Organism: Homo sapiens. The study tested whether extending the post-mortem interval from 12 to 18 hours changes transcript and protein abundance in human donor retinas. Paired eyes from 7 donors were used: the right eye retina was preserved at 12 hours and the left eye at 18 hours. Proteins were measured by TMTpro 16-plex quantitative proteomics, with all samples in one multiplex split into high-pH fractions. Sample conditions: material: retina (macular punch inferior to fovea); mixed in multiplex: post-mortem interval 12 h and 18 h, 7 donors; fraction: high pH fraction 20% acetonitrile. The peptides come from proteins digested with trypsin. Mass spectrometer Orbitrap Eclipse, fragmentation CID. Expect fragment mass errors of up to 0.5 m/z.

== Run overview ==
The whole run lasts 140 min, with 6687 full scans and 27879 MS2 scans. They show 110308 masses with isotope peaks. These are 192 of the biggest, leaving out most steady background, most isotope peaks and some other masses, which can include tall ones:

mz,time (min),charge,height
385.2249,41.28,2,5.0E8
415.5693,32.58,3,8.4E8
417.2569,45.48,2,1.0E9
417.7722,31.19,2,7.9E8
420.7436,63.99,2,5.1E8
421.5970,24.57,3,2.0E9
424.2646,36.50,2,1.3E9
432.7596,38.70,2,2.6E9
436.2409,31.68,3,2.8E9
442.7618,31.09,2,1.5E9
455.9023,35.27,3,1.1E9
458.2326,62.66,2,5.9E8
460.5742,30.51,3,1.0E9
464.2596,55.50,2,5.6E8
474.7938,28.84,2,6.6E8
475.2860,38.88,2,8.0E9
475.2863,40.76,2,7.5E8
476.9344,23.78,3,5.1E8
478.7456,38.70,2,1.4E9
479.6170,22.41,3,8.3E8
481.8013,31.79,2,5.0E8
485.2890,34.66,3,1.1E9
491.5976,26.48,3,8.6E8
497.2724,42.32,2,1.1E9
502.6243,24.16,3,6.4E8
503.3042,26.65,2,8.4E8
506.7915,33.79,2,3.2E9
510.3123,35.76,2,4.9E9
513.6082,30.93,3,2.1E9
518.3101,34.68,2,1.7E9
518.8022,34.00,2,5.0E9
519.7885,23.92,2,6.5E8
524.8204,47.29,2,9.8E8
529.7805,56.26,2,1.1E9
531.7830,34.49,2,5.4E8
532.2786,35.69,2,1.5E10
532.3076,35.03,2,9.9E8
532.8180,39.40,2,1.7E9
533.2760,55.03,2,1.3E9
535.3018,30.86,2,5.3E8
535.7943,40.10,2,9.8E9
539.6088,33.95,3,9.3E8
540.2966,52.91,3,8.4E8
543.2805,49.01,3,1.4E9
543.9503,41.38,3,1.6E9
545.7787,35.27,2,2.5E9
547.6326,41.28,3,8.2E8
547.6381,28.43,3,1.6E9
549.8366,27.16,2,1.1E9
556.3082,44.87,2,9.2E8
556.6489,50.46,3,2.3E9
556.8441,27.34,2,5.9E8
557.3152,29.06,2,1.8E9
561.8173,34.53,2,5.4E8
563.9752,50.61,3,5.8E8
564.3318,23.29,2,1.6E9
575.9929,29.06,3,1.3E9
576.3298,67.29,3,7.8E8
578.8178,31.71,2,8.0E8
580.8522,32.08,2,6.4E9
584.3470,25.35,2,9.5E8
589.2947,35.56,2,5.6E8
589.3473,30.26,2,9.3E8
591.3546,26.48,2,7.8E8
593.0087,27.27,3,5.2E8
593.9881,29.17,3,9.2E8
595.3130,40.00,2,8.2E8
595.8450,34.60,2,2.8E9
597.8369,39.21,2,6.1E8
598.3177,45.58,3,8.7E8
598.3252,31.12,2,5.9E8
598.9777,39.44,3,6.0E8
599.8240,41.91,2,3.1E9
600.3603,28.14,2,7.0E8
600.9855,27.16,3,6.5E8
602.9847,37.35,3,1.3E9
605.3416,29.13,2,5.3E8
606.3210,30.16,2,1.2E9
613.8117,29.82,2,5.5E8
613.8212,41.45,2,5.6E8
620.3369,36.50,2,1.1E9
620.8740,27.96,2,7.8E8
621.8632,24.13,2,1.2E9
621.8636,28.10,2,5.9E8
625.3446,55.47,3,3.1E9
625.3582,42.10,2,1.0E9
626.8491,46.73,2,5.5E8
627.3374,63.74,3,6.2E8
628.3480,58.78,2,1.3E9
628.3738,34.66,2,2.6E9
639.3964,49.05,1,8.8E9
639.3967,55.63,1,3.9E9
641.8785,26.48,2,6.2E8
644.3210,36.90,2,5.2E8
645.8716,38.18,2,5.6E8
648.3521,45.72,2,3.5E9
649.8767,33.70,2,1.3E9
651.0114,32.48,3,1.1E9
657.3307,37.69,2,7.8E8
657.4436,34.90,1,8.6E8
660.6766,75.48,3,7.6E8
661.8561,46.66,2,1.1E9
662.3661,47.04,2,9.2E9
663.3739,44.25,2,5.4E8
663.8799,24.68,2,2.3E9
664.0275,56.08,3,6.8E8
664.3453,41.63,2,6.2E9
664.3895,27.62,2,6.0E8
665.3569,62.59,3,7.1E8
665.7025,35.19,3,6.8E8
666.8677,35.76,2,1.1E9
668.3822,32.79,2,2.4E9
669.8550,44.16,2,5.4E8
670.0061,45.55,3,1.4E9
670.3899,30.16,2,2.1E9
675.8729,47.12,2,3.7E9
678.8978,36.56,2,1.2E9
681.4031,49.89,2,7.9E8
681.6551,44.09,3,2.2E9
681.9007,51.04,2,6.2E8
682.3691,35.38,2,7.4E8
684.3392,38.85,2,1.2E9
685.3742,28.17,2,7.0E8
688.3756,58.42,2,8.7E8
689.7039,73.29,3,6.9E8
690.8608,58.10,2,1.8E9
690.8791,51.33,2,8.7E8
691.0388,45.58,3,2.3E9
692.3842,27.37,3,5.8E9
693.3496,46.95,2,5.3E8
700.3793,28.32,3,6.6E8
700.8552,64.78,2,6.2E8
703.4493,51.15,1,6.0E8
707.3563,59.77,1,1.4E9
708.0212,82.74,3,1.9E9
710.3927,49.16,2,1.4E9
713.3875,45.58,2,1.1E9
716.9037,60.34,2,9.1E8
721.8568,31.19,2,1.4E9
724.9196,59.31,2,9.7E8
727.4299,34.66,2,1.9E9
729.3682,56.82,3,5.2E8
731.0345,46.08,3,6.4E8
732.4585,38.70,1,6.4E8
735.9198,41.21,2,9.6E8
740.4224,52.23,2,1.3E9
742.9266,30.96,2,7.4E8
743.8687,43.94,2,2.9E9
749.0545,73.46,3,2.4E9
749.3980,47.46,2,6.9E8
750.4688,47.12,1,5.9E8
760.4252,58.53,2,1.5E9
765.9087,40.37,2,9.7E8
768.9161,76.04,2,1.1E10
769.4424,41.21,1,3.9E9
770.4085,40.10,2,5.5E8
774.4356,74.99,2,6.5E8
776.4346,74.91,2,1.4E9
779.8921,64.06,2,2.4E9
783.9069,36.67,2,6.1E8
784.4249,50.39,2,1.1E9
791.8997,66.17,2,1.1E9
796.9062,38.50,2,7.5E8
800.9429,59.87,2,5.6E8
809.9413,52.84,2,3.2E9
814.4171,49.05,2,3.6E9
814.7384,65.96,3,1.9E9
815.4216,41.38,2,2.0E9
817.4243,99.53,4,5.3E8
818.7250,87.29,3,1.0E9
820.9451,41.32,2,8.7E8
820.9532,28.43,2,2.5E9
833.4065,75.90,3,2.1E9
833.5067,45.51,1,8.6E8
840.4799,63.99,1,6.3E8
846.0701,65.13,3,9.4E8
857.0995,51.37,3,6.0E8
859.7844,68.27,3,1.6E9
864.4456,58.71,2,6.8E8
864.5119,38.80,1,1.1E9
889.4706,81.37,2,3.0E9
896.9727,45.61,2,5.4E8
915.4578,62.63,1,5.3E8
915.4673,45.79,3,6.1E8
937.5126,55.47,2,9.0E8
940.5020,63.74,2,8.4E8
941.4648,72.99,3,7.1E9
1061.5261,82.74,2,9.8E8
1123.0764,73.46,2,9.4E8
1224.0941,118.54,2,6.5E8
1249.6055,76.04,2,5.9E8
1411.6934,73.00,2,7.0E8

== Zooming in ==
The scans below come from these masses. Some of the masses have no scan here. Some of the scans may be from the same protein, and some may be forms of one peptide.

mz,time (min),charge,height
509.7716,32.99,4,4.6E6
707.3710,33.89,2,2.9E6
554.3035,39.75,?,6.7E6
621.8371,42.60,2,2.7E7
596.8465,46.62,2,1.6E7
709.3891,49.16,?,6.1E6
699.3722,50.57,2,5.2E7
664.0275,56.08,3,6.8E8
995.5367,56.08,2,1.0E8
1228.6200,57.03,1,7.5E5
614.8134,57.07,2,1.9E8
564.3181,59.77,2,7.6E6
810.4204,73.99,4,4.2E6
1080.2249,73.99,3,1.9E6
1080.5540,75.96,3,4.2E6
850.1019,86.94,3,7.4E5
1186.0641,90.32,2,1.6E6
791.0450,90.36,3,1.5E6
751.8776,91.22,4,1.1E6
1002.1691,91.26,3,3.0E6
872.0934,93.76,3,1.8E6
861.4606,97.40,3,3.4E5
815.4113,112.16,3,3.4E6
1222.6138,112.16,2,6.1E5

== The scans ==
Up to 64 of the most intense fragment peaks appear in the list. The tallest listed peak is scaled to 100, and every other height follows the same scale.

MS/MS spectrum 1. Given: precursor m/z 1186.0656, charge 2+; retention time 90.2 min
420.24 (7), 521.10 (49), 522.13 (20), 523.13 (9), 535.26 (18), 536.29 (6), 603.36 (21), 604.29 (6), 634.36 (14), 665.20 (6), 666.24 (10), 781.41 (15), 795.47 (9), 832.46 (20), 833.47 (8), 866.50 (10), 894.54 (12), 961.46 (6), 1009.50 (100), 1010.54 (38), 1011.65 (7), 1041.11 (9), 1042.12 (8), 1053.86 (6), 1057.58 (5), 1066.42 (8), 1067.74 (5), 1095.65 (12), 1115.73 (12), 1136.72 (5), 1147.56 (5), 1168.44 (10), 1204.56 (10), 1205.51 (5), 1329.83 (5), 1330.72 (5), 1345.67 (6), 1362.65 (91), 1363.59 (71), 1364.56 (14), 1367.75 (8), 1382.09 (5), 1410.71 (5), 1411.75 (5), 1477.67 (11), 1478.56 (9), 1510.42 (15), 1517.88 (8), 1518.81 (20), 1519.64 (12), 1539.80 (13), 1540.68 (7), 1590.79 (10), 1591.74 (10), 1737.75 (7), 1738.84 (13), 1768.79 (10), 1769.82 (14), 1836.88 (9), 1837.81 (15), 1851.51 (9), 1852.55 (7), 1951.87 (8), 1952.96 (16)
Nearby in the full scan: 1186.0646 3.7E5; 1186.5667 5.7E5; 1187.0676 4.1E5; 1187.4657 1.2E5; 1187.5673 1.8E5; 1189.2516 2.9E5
Putative IDs:
- (tmtpro)-DDVFLDGTGWEGGDEWIR, probability 99%
What each peak is: 1009.50 b_6, 1362.65 y_12, 1363.59 y_12 isotope, 1010.54 b_6 isotope, 603.36 y_4, 832.46 y_7, 535.26 b_2, 781.41 b_4, 634.36 b_3, 1769.82 b_14 isotope, 1539.80 b_11, 894.54 b_5, 1477.67 y_13, 1590.79 y_14, 1591.74 y_14 isotope, 866.50 a_5, 1768.79 b_14, 1204.56 y_10, 1836.88 y_16, 1478.56 y_13 isotope, 1951.87 y_17, 833.47 y_7 isotope, 1066.42 b_7, 1737.75 y_15, 1540.68 b_11 isotope, 420.24 b_1, 604.29 y_4 isotope, 1345.67 y_12-NH3, 961.46 y_8, 536.29 b_2 isotope, 1410.71 b_10, 1147.56 y_9, 1205.51 y_10 isotope, 1411.75 b_10 isotope

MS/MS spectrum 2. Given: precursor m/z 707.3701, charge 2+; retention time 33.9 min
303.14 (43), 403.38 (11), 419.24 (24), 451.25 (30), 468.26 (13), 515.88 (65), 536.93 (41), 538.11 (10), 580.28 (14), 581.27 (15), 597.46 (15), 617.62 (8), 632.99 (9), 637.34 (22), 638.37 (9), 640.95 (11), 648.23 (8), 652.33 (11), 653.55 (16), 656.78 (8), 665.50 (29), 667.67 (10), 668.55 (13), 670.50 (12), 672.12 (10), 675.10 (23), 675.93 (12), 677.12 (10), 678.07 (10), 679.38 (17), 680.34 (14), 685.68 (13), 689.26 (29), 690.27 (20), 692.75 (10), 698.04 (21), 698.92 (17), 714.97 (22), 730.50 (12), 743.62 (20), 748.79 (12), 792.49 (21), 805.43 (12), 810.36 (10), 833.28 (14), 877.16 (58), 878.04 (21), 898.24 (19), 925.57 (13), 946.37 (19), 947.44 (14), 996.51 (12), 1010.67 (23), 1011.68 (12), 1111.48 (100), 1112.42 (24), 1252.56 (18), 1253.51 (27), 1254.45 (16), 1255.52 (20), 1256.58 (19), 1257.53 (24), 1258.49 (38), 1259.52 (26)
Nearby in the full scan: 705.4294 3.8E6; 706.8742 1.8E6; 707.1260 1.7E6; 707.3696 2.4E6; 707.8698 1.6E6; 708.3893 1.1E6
Putative IDs:
- (tmtpro)-YLASAGEDQR, probability 99%
What each peak is: 1111.48 b_8, 303.14 y_2, 1112.42 b_8 isotope, 675.10 y_6, 946.37 y_9, 581.27 b_2, 947.44 y_9 isotope, 833.28 y_8, 468.26 b_1, 675.93 y_6 isotope, 996.51 b_7, 652.33 b_3, 810.36 b_5

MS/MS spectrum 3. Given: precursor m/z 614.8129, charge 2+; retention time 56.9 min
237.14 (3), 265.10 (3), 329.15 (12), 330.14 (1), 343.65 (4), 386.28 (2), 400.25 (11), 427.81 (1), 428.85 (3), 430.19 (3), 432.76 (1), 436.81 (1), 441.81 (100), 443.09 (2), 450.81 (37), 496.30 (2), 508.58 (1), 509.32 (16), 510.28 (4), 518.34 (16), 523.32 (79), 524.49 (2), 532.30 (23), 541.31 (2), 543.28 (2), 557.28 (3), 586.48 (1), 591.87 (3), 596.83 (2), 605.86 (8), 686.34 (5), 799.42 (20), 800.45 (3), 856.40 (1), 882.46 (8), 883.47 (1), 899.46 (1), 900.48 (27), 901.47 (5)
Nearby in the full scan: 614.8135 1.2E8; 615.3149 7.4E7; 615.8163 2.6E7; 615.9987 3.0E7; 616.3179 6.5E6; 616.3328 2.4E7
Putative IDs:
- (tmtpro)-HDELTYF, probability 99%
What each peak is: 441.81 b_5-H2O++, 523.32 b_6-H2O++, 450.81 b_5++, 900.48 b_5, 532.30 b_6++, 799.42 b_4, 329.15 y_2, 400.25 b_4++, 605.86 parent-H2O++, 882.46 b_5-H2O, 686.34 b_3, 901.47 b_5 isotope, 430.19 y_3, 800.45 b_4 isotope, 557.28 b_2, 543.28 y_4

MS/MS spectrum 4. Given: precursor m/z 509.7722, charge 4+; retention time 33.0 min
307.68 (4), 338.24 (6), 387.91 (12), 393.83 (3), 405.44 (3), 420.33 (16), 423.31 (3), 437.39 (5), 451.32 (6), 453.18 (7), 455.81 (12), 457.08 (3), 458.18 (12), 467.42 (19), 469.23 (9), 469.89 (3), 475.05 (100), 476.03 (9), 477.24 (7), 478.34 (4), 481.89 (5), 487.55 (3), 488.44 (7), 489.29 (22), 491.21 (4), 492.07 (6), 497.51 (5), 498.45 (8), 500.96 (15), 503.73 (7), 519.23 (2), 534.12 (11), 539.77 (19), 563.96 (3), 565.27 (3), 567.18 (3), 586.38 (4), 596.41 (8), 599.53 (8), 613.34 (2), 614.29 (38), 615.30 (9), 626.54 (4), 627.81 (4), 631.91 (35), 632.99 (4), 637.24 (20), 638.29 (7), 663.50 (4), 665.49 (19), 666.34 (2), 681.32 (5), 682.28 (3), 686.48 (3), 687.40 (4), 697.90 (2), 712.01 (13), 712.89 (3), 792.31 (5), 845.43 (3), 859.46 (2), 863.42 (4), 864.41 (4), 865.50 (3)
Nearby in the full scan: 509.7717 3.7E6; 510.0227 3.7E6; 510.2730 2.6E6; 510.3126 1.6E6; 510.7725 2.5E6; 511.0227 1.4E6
Putative IDs:
- (tmtpro)-N(deam)GHPQALPAAHEAVYR, probability 90%
What each peak is: 475.05 y_13+++, 614.29 b_3, 631.91 b_10++, 637.24 y_5, 467.42 b_11+++, 539.77 y_15+++, 420.33 b_1 or b_5++, 712.01 y_13++, 387.91 y_6++, 455.81 b_6++, 615.30 b_3 isotope, 498.45 y_9-H2O++, 599.53 y_11++, 638.29 y_5 isotope, 338.24 y_2, 845.43 y_7

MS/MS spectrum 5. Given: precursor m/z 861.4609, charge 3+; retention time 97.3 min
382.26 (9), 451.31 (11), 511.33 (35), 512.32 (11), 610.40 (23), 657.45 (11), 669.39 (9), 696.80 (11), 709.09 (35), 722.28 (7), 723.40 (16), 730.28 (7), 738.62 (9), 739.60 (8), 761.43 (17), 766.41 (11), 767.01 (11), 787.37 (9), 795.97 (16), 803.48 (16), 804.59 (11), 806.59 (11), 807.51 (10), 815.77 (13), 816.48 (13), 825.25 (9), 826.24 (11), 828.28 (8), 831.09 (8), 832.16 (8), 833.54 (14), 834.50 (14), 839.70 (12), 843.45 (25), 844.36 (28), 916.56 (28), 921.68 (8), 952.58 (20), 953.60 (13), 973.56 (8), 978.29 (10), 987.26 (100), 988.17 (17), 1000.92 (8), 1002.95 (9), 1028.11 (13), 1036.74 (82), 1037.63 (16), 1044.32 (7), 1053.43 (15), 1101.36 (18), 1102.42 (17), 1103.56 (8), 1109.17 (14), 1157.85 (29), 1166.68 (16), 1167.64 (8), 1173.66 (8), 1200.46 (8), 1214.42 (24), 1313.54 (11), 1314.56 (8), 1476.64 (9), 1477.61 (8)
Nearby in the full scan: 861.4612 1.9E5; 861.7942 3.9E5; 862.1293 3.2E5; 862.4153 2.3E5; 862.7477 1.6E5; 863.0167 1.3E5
Putative IDs:
- (tmtpro)-VVQGDIGEANEDVTQIVEILH, probability 99%
What each peak is: 987.26 b_16++, 1036.74 b_17++, 709.09 b_11++, 511.33 y_4, 1157.85 b_19++, 916.56 b_6, 1214.42 b_20++, 610.40 y_5, 952.58 y_8, 1101.36 b_18++, 1166.68 y_10, 723.40 y_6, 803.48 b_5, 833.54 y_7-H2O, 953.60 y_8 isotope, 512.32 y_4 isotope, 766.41 b_12++, 382.26 y_3, 1167.64 y_10 isotope, 1173.66 b_9, 973.56 b_7, 921.68 b_15-H2O++

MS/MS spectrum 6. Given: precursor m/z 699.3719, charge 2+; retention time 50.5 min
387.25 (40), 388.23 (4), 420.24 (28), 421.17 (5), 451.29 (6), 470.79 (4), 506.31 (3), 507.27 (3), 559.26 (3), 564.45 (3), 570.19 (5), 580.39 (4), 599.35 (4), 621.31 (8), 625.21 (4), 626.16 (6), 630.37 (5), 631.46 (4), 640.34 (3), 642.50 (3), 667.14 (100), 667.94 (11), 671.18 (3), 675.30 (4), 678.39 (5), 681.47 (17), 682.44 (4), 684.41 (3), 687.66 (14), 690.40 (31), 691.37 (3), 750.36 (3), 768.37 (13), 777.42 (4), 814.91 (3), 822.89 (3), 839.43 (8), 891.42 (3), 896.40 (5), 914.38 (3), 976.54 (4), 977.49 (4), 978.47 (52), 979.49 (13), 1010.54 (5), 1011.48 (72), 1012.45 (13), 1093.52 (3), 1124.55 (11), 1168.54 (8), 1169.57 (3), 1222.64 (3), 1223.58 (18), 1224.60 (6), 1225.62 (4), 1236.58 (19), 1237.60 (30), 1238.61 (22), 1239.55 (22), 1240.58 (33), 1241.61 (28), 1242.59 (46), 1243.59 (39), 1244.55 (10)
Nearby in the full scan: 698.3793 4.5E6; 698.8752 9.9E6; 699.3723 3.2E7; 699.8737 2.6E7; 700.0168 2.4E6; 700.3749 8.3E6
Putative IDs:
- (tmtpro)-DSNFAGDLVR, probability 99%
What each peak is: 1011.48 b_7, 978.47 y_9, 387.25 y_3, 690.40 parent-H2O++, 420.24 b_1, 1223.58 b_9, 979.49 y_9 isotope, 1012.45 b_7 isotope, 768.37 b_4, 1124.55 b_8, 839.43 b_5, 621.31 b_3, 1224.60 b_9 isotope, 630.37 y_6, 421.17 b_1 isotope, 896.40 b_6, 777.42 y_7, 388.23 y_3 isotope, 507.27 b_2, 891.42 y_8, 750.36 b_4-H2O, 559.26 y_5

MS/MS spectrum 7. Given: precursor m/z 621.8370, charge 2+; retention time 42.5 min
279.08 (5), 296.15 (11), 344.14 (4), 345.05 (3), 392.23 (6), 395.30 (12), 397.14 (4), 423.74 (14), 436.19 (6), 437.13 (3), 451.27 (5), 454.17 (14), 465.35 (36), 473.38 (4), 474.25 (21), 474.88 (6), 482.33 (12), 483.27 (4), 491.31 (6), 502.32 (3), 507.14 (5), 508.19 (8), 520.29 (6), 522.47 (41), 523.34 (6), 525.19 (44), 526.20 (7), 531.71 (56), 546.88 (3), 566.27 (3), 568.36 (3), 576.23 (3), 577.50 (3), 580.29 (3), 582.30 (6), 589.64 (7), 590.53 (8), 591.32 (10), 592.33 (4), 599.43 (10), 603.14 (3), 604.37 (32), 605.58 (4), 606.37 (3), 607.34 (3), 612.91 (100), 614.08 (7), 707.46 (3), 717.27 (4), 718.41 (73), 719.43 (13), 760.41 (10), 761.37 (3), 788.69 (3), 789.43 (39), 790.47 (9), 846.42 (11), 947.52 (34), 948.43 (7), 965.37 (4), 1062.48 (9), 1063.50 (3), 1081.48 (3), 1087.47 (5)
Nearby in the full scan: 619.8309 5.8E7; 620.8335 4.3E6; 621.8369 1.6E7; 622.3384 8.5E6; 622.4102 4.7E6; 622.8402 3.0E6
Putative IDs:
- (tmtpro)-SQVVAGTNY, probability 99%
What each peak is: 612.91 parent-H2O++, 718.41 b_4, 525.19 y_5, 789.43 b_5, 947.52 b_7, 454.17 y_4, 719.43 b_4 isotope, 296.15 y_2, 846.42 b_6, 591.32 a_3, 790.47 b_5 isotope, 508.19 y_5-NH3, 526.20 y_5 isotope, 948.43 b_7 isotope, 392.23 b_1, 436.19 y_4-H2O, 520.29 b_2, 507.14 y_5-H2O, 279.08 y_2-NH3, 397.14 y_3, 502.32 b_2-H2O

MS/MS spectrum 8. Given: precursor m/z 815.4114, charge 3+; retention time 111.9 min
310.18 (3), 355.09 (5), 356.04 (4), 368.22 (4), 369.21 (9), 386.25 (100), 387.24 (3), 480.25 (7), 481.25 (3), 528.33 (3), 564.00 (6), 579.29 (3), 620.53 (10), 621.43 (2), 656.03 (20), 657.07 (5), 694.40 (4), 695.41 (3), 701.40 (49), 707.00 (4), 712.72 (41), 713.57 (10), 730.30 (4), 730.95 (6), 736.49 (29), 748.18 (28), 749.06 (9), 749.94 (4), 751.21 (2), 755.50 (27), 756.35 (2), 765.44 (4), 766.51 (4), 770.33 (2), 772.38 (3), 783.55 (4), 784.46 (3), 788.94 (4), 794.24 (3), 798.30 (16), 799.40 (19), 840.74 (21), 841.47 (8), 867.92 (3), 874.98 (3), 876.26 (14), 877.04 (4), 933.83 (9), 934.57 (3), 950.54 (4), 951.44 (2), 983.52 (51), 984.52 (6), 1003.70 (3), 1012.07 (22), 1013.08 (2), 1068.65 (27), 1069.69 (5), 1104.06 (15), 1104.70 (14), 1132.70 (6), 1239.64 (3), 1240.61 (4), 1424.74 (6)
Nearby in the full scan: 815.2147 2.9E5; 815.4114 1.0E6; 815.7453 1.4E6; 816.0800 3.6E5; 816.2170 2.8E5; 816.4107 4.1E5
Putative IDs:
- (tmtpro)-FDTEEEAIAIANAADVGLAGY, probability 90%
What each peak is: 712.72 b_10++, 748.18 b_11++, 840.74 b_13++, 656.03 b_9++, 1104.06 b_19++, 876.26 b_14++, 620.53 b_8++, 933.83 b_15++, 480.25 y_5, 694.40 y_7, 765.44 y_8, 950.54 y_10, 310.18 y_3, 481.25 y_5 isotope, 1239.64 b_8, 579.29 y_6, 695.41 y_7 isotope, 951.44 y_10 isotope

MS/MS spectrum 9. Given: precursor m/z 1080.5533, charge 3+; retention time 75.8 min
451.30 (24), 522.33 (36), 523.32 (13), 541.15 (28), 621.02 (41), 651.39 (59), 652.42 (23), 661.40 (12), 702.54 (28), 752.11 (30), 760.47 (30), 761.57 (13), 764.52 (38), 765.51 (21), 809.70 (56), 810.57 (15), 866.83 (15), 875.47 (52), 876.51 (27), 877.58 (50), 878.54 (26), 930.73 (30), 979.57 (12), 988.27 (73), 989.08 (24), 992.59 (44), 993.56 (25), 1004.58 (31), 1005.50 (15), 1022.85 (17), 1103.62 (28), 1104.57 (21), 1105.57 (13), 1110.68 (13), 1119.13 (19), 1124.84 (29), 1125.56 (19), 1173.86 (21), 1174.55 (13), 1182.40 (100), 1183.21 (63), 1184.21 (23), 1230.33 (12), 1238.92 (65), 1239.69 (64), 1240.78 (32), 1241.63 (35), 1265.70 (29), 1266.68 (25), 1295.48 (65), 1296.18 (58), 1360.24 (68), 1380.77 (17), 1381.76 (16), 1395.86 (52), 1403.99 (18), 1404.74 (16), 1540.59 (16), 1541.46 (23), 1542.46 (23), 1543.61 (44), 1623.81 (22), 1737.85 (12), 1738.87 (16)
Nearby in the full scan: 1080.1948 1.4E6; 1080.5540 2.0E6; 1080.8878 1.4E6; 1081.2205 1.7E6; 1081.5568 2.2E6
Putative IDs:
- (tmtpro)-EGLGVN(deam)EVHYVDNQDC(cam)IDLIEAK(tmtpro), probability 95%
What each peak is: 1182.40 b_18++, 988.27 b_15++, 1238.92 b_19++, 1295.48 b_20++, 651.39 y_3, 809.70 b_12++, 875.47 b_6, 877.58 y_5, 992.59 y_6, 621.02 b_9++, 764.52 y_4, 522.33 y_2, 1004.58 b_7, 930.73 b_14++, 760.47 b_5, 752.11 b_11++, 1124.84 b_17++, 1265.70 y_8, 1103.62 b_8, 702.54 b_10++, 876.51 b_6 isotope, 878.54 y_5 isotope, 993.56 y_6 isotope, 1266.68 y_8 isotope, 451.30 y_1, 652.42 y_3 isotope, 765.51 y_4 isotope, 1104.57 b_8 isotope, 1403.99 y_22++, 1380.77 y_9, 1381.76 y_9 isotope, 1738.87 y_12 isotope, 1005.50 b_7 isotope, 866.83 b_13++, 761.57 b_5 isotope, 523.32 y_2 isotope, 1174.55 y_17-NH3++ or y_17-H2O++, 1737.85 y_12, 661.40 b_4

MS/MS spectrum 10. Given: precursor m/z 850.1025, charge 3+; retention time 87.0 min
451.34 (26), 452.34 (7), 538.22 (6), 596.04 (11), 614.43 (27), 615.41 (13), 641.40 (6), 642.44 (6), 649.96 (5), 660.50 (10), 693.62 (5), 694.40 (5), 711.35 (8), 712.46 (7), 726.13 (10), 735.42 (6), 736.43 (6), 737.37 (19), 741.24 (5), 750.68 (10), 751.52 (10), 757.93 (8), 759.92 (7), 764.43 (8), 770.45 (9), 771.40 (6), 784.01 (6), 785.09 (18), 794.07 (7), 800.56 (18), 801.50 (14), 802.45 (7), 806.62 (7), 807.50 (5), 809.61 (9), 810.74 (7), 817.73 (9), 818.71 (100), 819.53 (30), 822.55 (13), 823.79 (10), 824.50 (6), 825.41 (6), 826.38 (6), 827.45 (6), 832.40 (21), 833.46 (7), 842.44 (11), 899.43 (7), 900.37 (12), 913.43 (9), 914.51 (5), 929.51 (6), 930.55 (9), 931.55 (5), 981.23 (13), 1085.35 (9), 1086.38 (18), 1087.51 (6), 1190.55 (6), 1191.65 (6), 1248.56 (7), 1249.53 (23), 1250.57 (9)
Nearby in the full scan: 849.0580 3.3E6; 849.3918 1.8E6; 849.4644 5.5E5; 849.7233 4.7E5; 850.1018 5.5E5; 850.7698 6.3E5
Putative IDs:
- (tmtpro)-NVSTGDVNVEMNAAPGVDLTQL, probability 60%
- (tmtpro)-AEHEQEYIRRQLEEEQR picked at isotope +1, probability 10%
What each peak is (best match): 818.71 b_13++, 842.44 y_8, 726.13 b_11++, 660.50 b_10++, 809.61 b_13-H2O++, 913.43 y_9, 1190.55 b_9, 824.50 y_8-H2O, 914.51 y_9 isotope

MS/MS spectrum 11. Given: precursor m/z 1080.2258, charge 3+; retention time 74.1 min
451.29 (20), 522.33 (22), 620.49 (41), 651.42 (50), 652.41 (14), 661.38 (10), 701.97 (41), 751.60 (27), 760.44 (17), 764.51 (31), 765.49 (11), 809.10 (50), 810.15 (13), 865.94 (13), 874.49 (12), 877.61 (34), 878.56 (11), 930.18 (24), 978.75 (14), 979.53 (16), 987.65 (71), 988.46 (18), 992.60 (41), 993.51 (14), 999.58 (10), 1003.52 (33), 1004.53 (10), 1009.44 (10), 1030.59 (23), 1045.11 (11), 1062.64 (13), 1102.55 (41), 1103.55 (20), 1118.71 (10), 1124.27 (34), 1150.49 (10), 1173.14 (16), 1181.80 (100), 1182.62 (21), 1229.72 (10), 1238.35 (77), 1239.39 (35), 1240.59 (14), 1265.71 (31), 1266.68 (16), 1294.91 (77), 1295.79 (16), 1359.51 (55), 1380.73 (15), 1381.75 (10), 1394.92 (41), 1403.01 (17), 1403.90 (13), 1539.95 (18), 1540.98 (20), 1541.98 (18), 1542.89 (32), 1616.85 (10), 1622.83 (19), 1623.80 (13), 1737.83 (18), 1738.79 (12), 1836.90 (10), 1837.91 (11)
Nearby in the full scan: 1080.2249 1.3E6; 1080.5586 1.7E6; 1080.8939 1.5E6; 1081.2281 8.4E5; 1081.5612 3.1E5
Relative to scan 9, this peptide measures about 0.98 Da lighter. Recurring here: scan 9's y_2, y_3, y_4, y_5, y_6, y_8, y_9 and y_12.
Putative IDs:
- (tmtpro)-EGLGVNEVHYVDNQDC(cam)IDLIEAK(tmtpro), probability 99%
What each peak is: 1181.80 b_18++, 1238.35 b_19++, 1294.91 b_20++, 987.65 b_15++, 1359.51 b_21++, 809.10 b_12++, 651.42 y_3, 1102.55 b_8, 992.60 y_6, 701.97 b_10++, 1394.92 b_22++, 620.49 b_9++, 877.61 y_5, 1124.27 b_17++, 1003.52 b_7, 1265.71 y_8, 764.51 y_4, 751.60 b_11++, 930.18 b_14++, 522.33 y_2, 451.29 y_1, 1103.55 b_8 isotope, 1622.83 y_11, 1737.83 y_12, 1403.01 y_22++, 760.44 b_5, 1266.68 y_8 isotope, 1380.73 y_9, 993.51 y_6 isotope, 652.41 y_3 isotope, 865.94 b_13++, 1623.80 y_11 isotope, 874.49 b_6, 1738.79 y_12 isotope, 1837.91 y_13 isotope, 878.56 y_5 isotope, 765.49 y_4 isotope, 661.38 b_4, 1118.71 y_16++, 1381.75 y_9 isotope, 1616.85 b_12, 1836.90 y_13, 1004.53 b_7 isotope

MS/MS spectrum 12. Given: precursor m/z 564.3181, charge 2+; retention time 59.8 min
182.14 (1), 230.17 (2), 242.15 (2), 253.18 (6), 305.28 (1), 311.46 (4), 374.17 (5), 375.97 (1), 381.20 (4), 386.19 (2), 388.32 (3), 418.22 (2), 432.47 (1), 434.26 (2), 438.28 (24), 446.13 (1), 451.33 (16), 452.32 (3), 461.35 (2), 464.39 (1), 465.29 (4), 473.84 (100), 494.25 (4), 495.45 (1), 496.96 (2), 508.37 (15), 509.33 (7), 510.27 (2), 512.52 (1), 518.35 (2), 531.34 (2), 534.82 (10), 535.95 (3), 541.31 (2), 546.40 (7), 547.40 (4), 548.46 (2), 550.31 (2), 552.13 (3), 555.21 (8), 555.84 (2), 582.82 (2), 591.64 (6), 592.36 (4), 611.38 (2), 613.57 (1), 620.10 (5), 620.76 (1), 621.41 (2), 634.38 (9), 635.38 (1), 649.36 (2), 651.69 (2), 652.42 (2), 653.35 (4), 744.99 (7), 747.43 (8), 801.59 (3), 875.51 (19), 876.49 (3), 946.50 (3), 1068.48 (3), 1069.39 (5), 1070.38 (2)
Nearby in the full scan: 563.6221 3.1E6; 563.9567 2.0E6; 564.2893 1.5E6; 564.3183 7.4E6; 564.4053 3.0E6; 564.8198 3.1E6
Putative IDs:
- (tmtpro)-ETVLQAY, probability 99%
What each peak is: 875.51 b_5, 634.38 b_3, 747.43 b_4, 253.18 y_2, 381.20 y_3, 494.25 y_4, 876.49 b_5 isotope, 946.50 b_6, 635.38 b_3 isotope

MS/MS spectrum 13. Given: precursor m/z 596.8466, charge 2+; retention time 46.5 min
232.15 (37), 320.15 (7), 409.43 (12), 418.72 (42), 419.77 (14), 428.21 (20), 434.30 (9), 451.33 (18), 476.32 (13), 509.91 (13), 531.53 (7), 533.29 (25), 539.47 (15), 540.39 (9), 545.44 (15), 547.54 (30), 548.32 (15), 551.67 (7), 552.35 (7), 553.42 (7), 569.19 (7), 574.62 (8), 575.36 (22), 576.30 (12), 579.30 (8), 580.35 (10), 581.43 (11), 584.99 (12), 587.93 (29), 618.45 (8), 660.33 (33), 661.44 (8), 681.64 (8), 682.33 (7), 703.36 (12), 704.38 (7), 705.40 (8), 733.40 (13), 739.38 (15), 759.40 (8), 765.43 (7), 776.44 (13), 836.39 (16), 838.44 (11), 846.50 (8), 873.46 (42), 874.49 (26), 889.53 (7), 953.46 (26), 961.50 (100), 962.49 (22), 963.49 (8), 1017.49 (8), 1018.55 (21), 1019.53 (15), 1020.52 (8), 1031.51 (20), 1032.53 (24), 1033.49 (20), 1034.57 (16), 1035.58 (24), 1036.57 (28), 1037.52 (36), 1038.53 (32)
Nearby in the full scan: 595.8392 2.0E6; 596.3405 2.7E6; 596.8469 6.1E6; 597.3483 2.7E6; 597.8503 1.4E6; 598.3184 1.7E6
Putative IDs:
- (tmtpro)-DLILGSDR, probability 80%
- (tmtpro)-LDATALER, probability 5%
What each peak is (best match): 660.33 y_6, 587.93 parent-H2O++, 533.29 b_2, 1018.55 b_7, 1019.53 b_7 isotope, 434.30 y_4, 618.45 a_3, 661.44 y_6 isotope, 759.40 b_4

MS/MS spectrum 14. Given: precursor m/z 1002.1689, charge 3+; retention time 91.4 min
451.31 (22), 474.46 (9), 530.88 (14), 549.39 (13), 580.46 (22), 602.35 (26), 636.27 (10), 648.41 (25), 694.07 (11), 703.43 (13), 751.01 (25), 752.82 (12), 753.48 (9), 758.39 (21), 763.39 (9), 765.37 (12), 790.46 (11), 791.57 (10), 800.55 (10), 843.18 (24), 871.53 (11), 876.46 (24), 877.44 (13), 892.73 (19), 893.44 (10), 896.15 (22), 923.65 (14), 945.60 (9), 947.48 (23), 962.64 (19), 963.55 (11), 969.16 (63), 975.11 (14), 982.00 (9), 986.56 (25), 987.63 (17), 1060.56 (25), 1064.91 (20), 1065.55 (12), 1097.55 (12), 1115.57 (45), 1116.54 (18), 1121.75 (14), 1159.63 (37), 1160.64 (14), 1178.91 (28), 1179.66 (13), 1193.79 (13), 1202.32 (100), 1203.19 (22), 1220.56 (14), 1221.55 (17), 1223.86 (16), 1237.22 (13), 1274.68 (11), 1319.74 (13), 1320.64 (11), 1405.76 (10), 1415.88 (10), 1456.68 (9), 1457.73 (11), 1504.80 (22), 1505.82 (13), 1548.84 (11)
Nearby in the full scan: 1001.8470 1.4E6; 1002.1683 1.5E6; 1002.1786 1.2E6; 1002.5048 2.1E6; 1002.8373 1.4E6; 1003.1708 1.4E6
Putative IDs:
- (tmtpro)-DQQEAALVDMVNDGVEDLRC(triox)K(tmtpro), probability 90%
What each peak is: 1202.32 b_19++, 1115.57 y_6, 1159.63 b_8, 602.35 y_2, 1060.56 b_7, 986.56 y_5, 648.41 a_3, 751.01 y_10++, 876.46 b_5, 947.48 b_6, 451.31 y_1, 1504.80 b_11, 896.15 b_14++, 758.39 y_3, 1116.54 y_6 isotope, 987.63 y_5 isotope, 923.65 y_13++, 1160.64 b_8 isotope, 703.43 b_10++, 1505.82 b_11 isotope, 877.44 b_5 isotope, 1097.55 y_6-H2O, 752.82 b_11++, 1274.68 b_9, 871.53 y_4, 1405.76 b_10, 800.55 y_11++, 945.60 b_15++

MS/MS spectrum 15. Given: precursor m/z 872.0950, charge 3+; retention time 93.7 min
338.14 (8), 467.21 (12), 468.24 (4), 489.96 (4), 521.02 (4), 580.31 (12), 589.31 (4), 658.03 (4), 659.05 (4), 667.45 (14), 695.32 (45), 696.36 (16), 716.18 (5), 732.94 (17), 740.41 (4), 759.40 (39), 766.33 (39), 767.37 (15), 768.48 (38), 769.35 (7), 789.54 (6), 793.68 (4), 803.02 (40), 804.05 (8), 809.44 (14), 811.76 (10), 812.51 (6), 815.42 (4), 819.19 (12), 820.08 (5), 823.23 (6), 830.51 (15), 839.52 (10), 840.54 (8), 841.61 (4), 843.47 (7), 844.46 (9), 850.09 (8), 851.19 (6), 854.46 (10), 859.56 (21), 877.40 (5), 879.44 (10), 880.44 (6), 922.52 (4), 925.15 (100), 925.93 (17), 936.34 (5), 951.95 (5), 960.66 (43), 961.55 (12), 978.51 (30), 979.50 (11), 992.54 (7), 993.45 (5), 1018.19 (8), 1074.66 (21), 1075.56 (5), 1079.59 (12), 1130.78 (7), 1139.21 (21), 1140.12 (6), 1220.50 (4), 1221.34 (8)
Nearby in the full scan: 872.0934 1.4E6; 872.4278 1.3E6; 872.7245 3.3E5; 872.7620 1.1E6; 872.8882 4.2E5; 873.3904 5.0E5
Putative IDs:
- (tmtpro)-NSNEQTPEEMASLIADLEYR, probability 99%
What each peak is: 925.15 b_14++, 695.32 y_5, 960.66 b_15++, 803.02 b_12-H2O++, 766.33 y_6, 759.40 b_11-H2O++, 768.48 b_11++, 978.51 b_6, 859.56 b_13-H2O++ or b_5-H2O, 1074.66 b_17++, 1139.21 b_18++, 732.94 b_10++, 696.36 y_5 isotope, 767.37 y_6 isotope, 667.45 b_9++, 819.19 y_14++, 467.21 y_3, 580.31 y_4, 1079.59 y_9, 979.50 b_6 isotope, 811.76 b_12++, 879.44 y_7, 338.14 y_2, 1018.19 b_16++, 992.54 y_8, 880.44 y_7 isotope, 993.45 y_8 isotope, 877.40 b_5, 1075.56 b_7, 1220.50 b_19++, 468.24 y_3 isotope

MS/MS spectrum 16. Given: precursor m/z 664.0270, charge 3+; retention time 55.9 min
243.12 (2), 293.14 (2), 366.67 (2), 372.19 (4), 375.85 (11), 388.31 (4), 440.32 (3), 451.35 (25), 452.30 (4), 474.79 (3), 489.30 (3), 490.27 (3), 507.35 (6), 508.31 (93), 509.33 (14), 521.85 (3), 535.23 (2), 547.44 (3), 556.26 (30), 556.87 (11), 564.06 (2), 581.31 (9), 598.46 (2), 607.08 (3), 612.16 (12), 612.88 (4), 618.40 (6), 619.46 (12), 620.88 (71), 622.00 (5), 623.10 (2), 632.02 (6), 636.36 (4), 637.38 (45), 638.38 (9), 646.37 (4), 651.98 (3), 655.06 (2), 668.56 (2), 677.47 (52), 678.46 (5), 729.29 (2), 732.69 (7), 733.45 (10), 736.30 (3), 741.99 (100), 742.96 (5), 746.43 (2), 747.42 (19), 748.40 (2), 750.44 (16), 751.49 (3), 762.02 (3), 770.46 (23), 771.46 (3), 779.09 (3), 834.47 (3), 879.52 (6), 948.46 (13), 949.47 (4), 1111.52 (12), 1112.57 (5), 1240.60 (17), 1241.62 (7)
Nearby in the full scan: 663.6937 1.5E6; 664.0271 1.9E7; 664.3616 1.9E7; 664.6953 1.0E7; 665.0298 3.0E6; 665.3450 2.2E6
Putative IDs:
- (tmtpro)-ALEESNYELEGK(tmtpro), probability 99%
What each peak is: 741.99 b_10++, 508.31 y_2, 620.88 b_8++, 677.47 b_9++, 637.38 y_3, 556.26 b_7++, 451.35 y_1, 770.46 b_11++, 747.42 b_4, 1240.60 b_8, 750.44 y_4, 509.33 y_2 isotope, 948.46 b_6, 1111.52 b_7, 375.85 y_4++, 733.45 y_4-NH3, 638.38 y_3 isotope, 1241.62 b_8 isotope, 879.52 y_5, 618.40 b_3, 1112.57 b_7 isotope, 949.47 b_6 isotope, 452.30 y_1 isotope, 490.27 y_2-H2O, 834.47 b_5, 521.85 y_6++, 440.32 y_5++, 489.30 b_2, 474.79 b_6++, 748.40 b_4 isotope

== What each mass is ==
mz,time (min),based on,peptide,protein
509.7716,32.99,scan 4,(tmtpro)-N(deam)GHPQALPAAHEAVYR,ARMC9
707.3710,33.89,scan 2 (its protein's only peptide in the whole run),(tmtpro)-YLASAGEDQR,TAF5L (rests on one peptide)
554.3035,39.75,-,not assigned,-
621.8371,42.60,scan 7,(tmtpro)-SQVVAGTNY,CSTB
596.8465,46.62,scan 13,(tmtpro)-DLILGSDR (uncertain),"ARMC9, if the peptide is right"
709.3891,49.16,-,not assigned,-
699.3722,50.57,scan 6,(tmtpro)-DSNFAGDLVR,DDX42
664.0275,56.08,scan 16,(tmtpro)-ALEESNYELEGK(tmtpro),"KRT10 (or a close relative), a contaminant"
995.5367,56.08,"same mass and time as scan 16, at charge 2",(tmtpro)-ALEESNYELEGK(tmtpro),"KRT10 (or a close relative), a contaminant"
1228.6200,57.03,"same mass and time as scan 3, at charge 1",(tmtpro)-HDELTYF,CSTB
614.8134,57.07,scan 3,(tmtpro)-HDELTYF,CSTB
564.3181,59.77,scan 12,(tmtpro)-ETVLQAY,ARMC9
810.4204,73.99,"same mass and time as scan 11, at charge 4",(tmtpro)-EGLGVNEVHYVDNQDC(cam)IDLIEAK(tmtpro),MYO6
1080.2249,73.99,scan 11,(tmtpro)-EGLGVNEVHYVDNQDC(cam)IDLIEAK(tmtpro),MYO6
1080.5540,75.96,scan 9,(tmtpro)-EGLGVN(deam)EVHYVDNQDC(cam)IDLIEAK(tmtpro),MYO6
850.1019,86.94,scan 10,(tmtpro)-NVSTGDVNVEMNAAPGVDLTQL (uncertain),"KRT10 (or a close relative), a contaminant, if the peptide is right"
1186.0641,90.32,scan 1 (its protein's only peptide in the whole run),(tmtpro)-DDVFLDGTGWEGGDEWIR,AVL9 (rests on one peptide)
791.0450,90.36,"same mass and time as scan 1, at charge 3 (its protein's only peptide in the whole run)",(tmtpro)-DDVFLDGTGWEGGDEWIR,AVL9 (rests on one peptide)
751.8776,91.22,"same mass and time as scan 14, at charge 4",(tmtpro)-DQQEAALVDMVNDGVEDLRC(triox)K(tmtpro),GSTP1
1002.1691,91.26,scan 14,(tmtpro)-DQQEAALVDMVNDGVEDLRC(triox)K(tmtpro),GSTP1
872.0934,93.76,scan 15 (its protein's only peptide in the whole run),(tmtpro)-NSNEQTPEEMASLIADLEYR,LIG4 (rests on one peptide)
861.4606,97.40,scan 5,(tmtpro)-VVQGDIGEANEDVTQIVEILH,DDX42
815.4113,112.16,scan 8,(tmtpro)-FDTEEEAIAIANAADVGLAGY,ALDH5A1
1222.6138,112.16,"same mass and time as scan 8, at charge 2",(tmtpro)-FDTEEEAIAIANAADVGLAGY,ALDH5A1

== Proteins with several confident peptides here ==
- Scans 3 and 7: 2 peptides of Cystatin-B (CSTB, P04080). These scans cover residues 45-53 and 92-98 of its 98 residues.
- Scans 4 and 12: 2 peptides of LisH domain-containing protein ARMC9 (ARMC9, Q7Z3E5). These scans cover residues 354-360 and 681-696 of its 818 residues. Scan 13 may belong here too.
- Scans 5 and 6: 2 peptides of ATP-dependent RNA helicase DDX42 (DDX42, Q86XP3). These scans cover residues 459-479 and 606-615 of its 938 residues.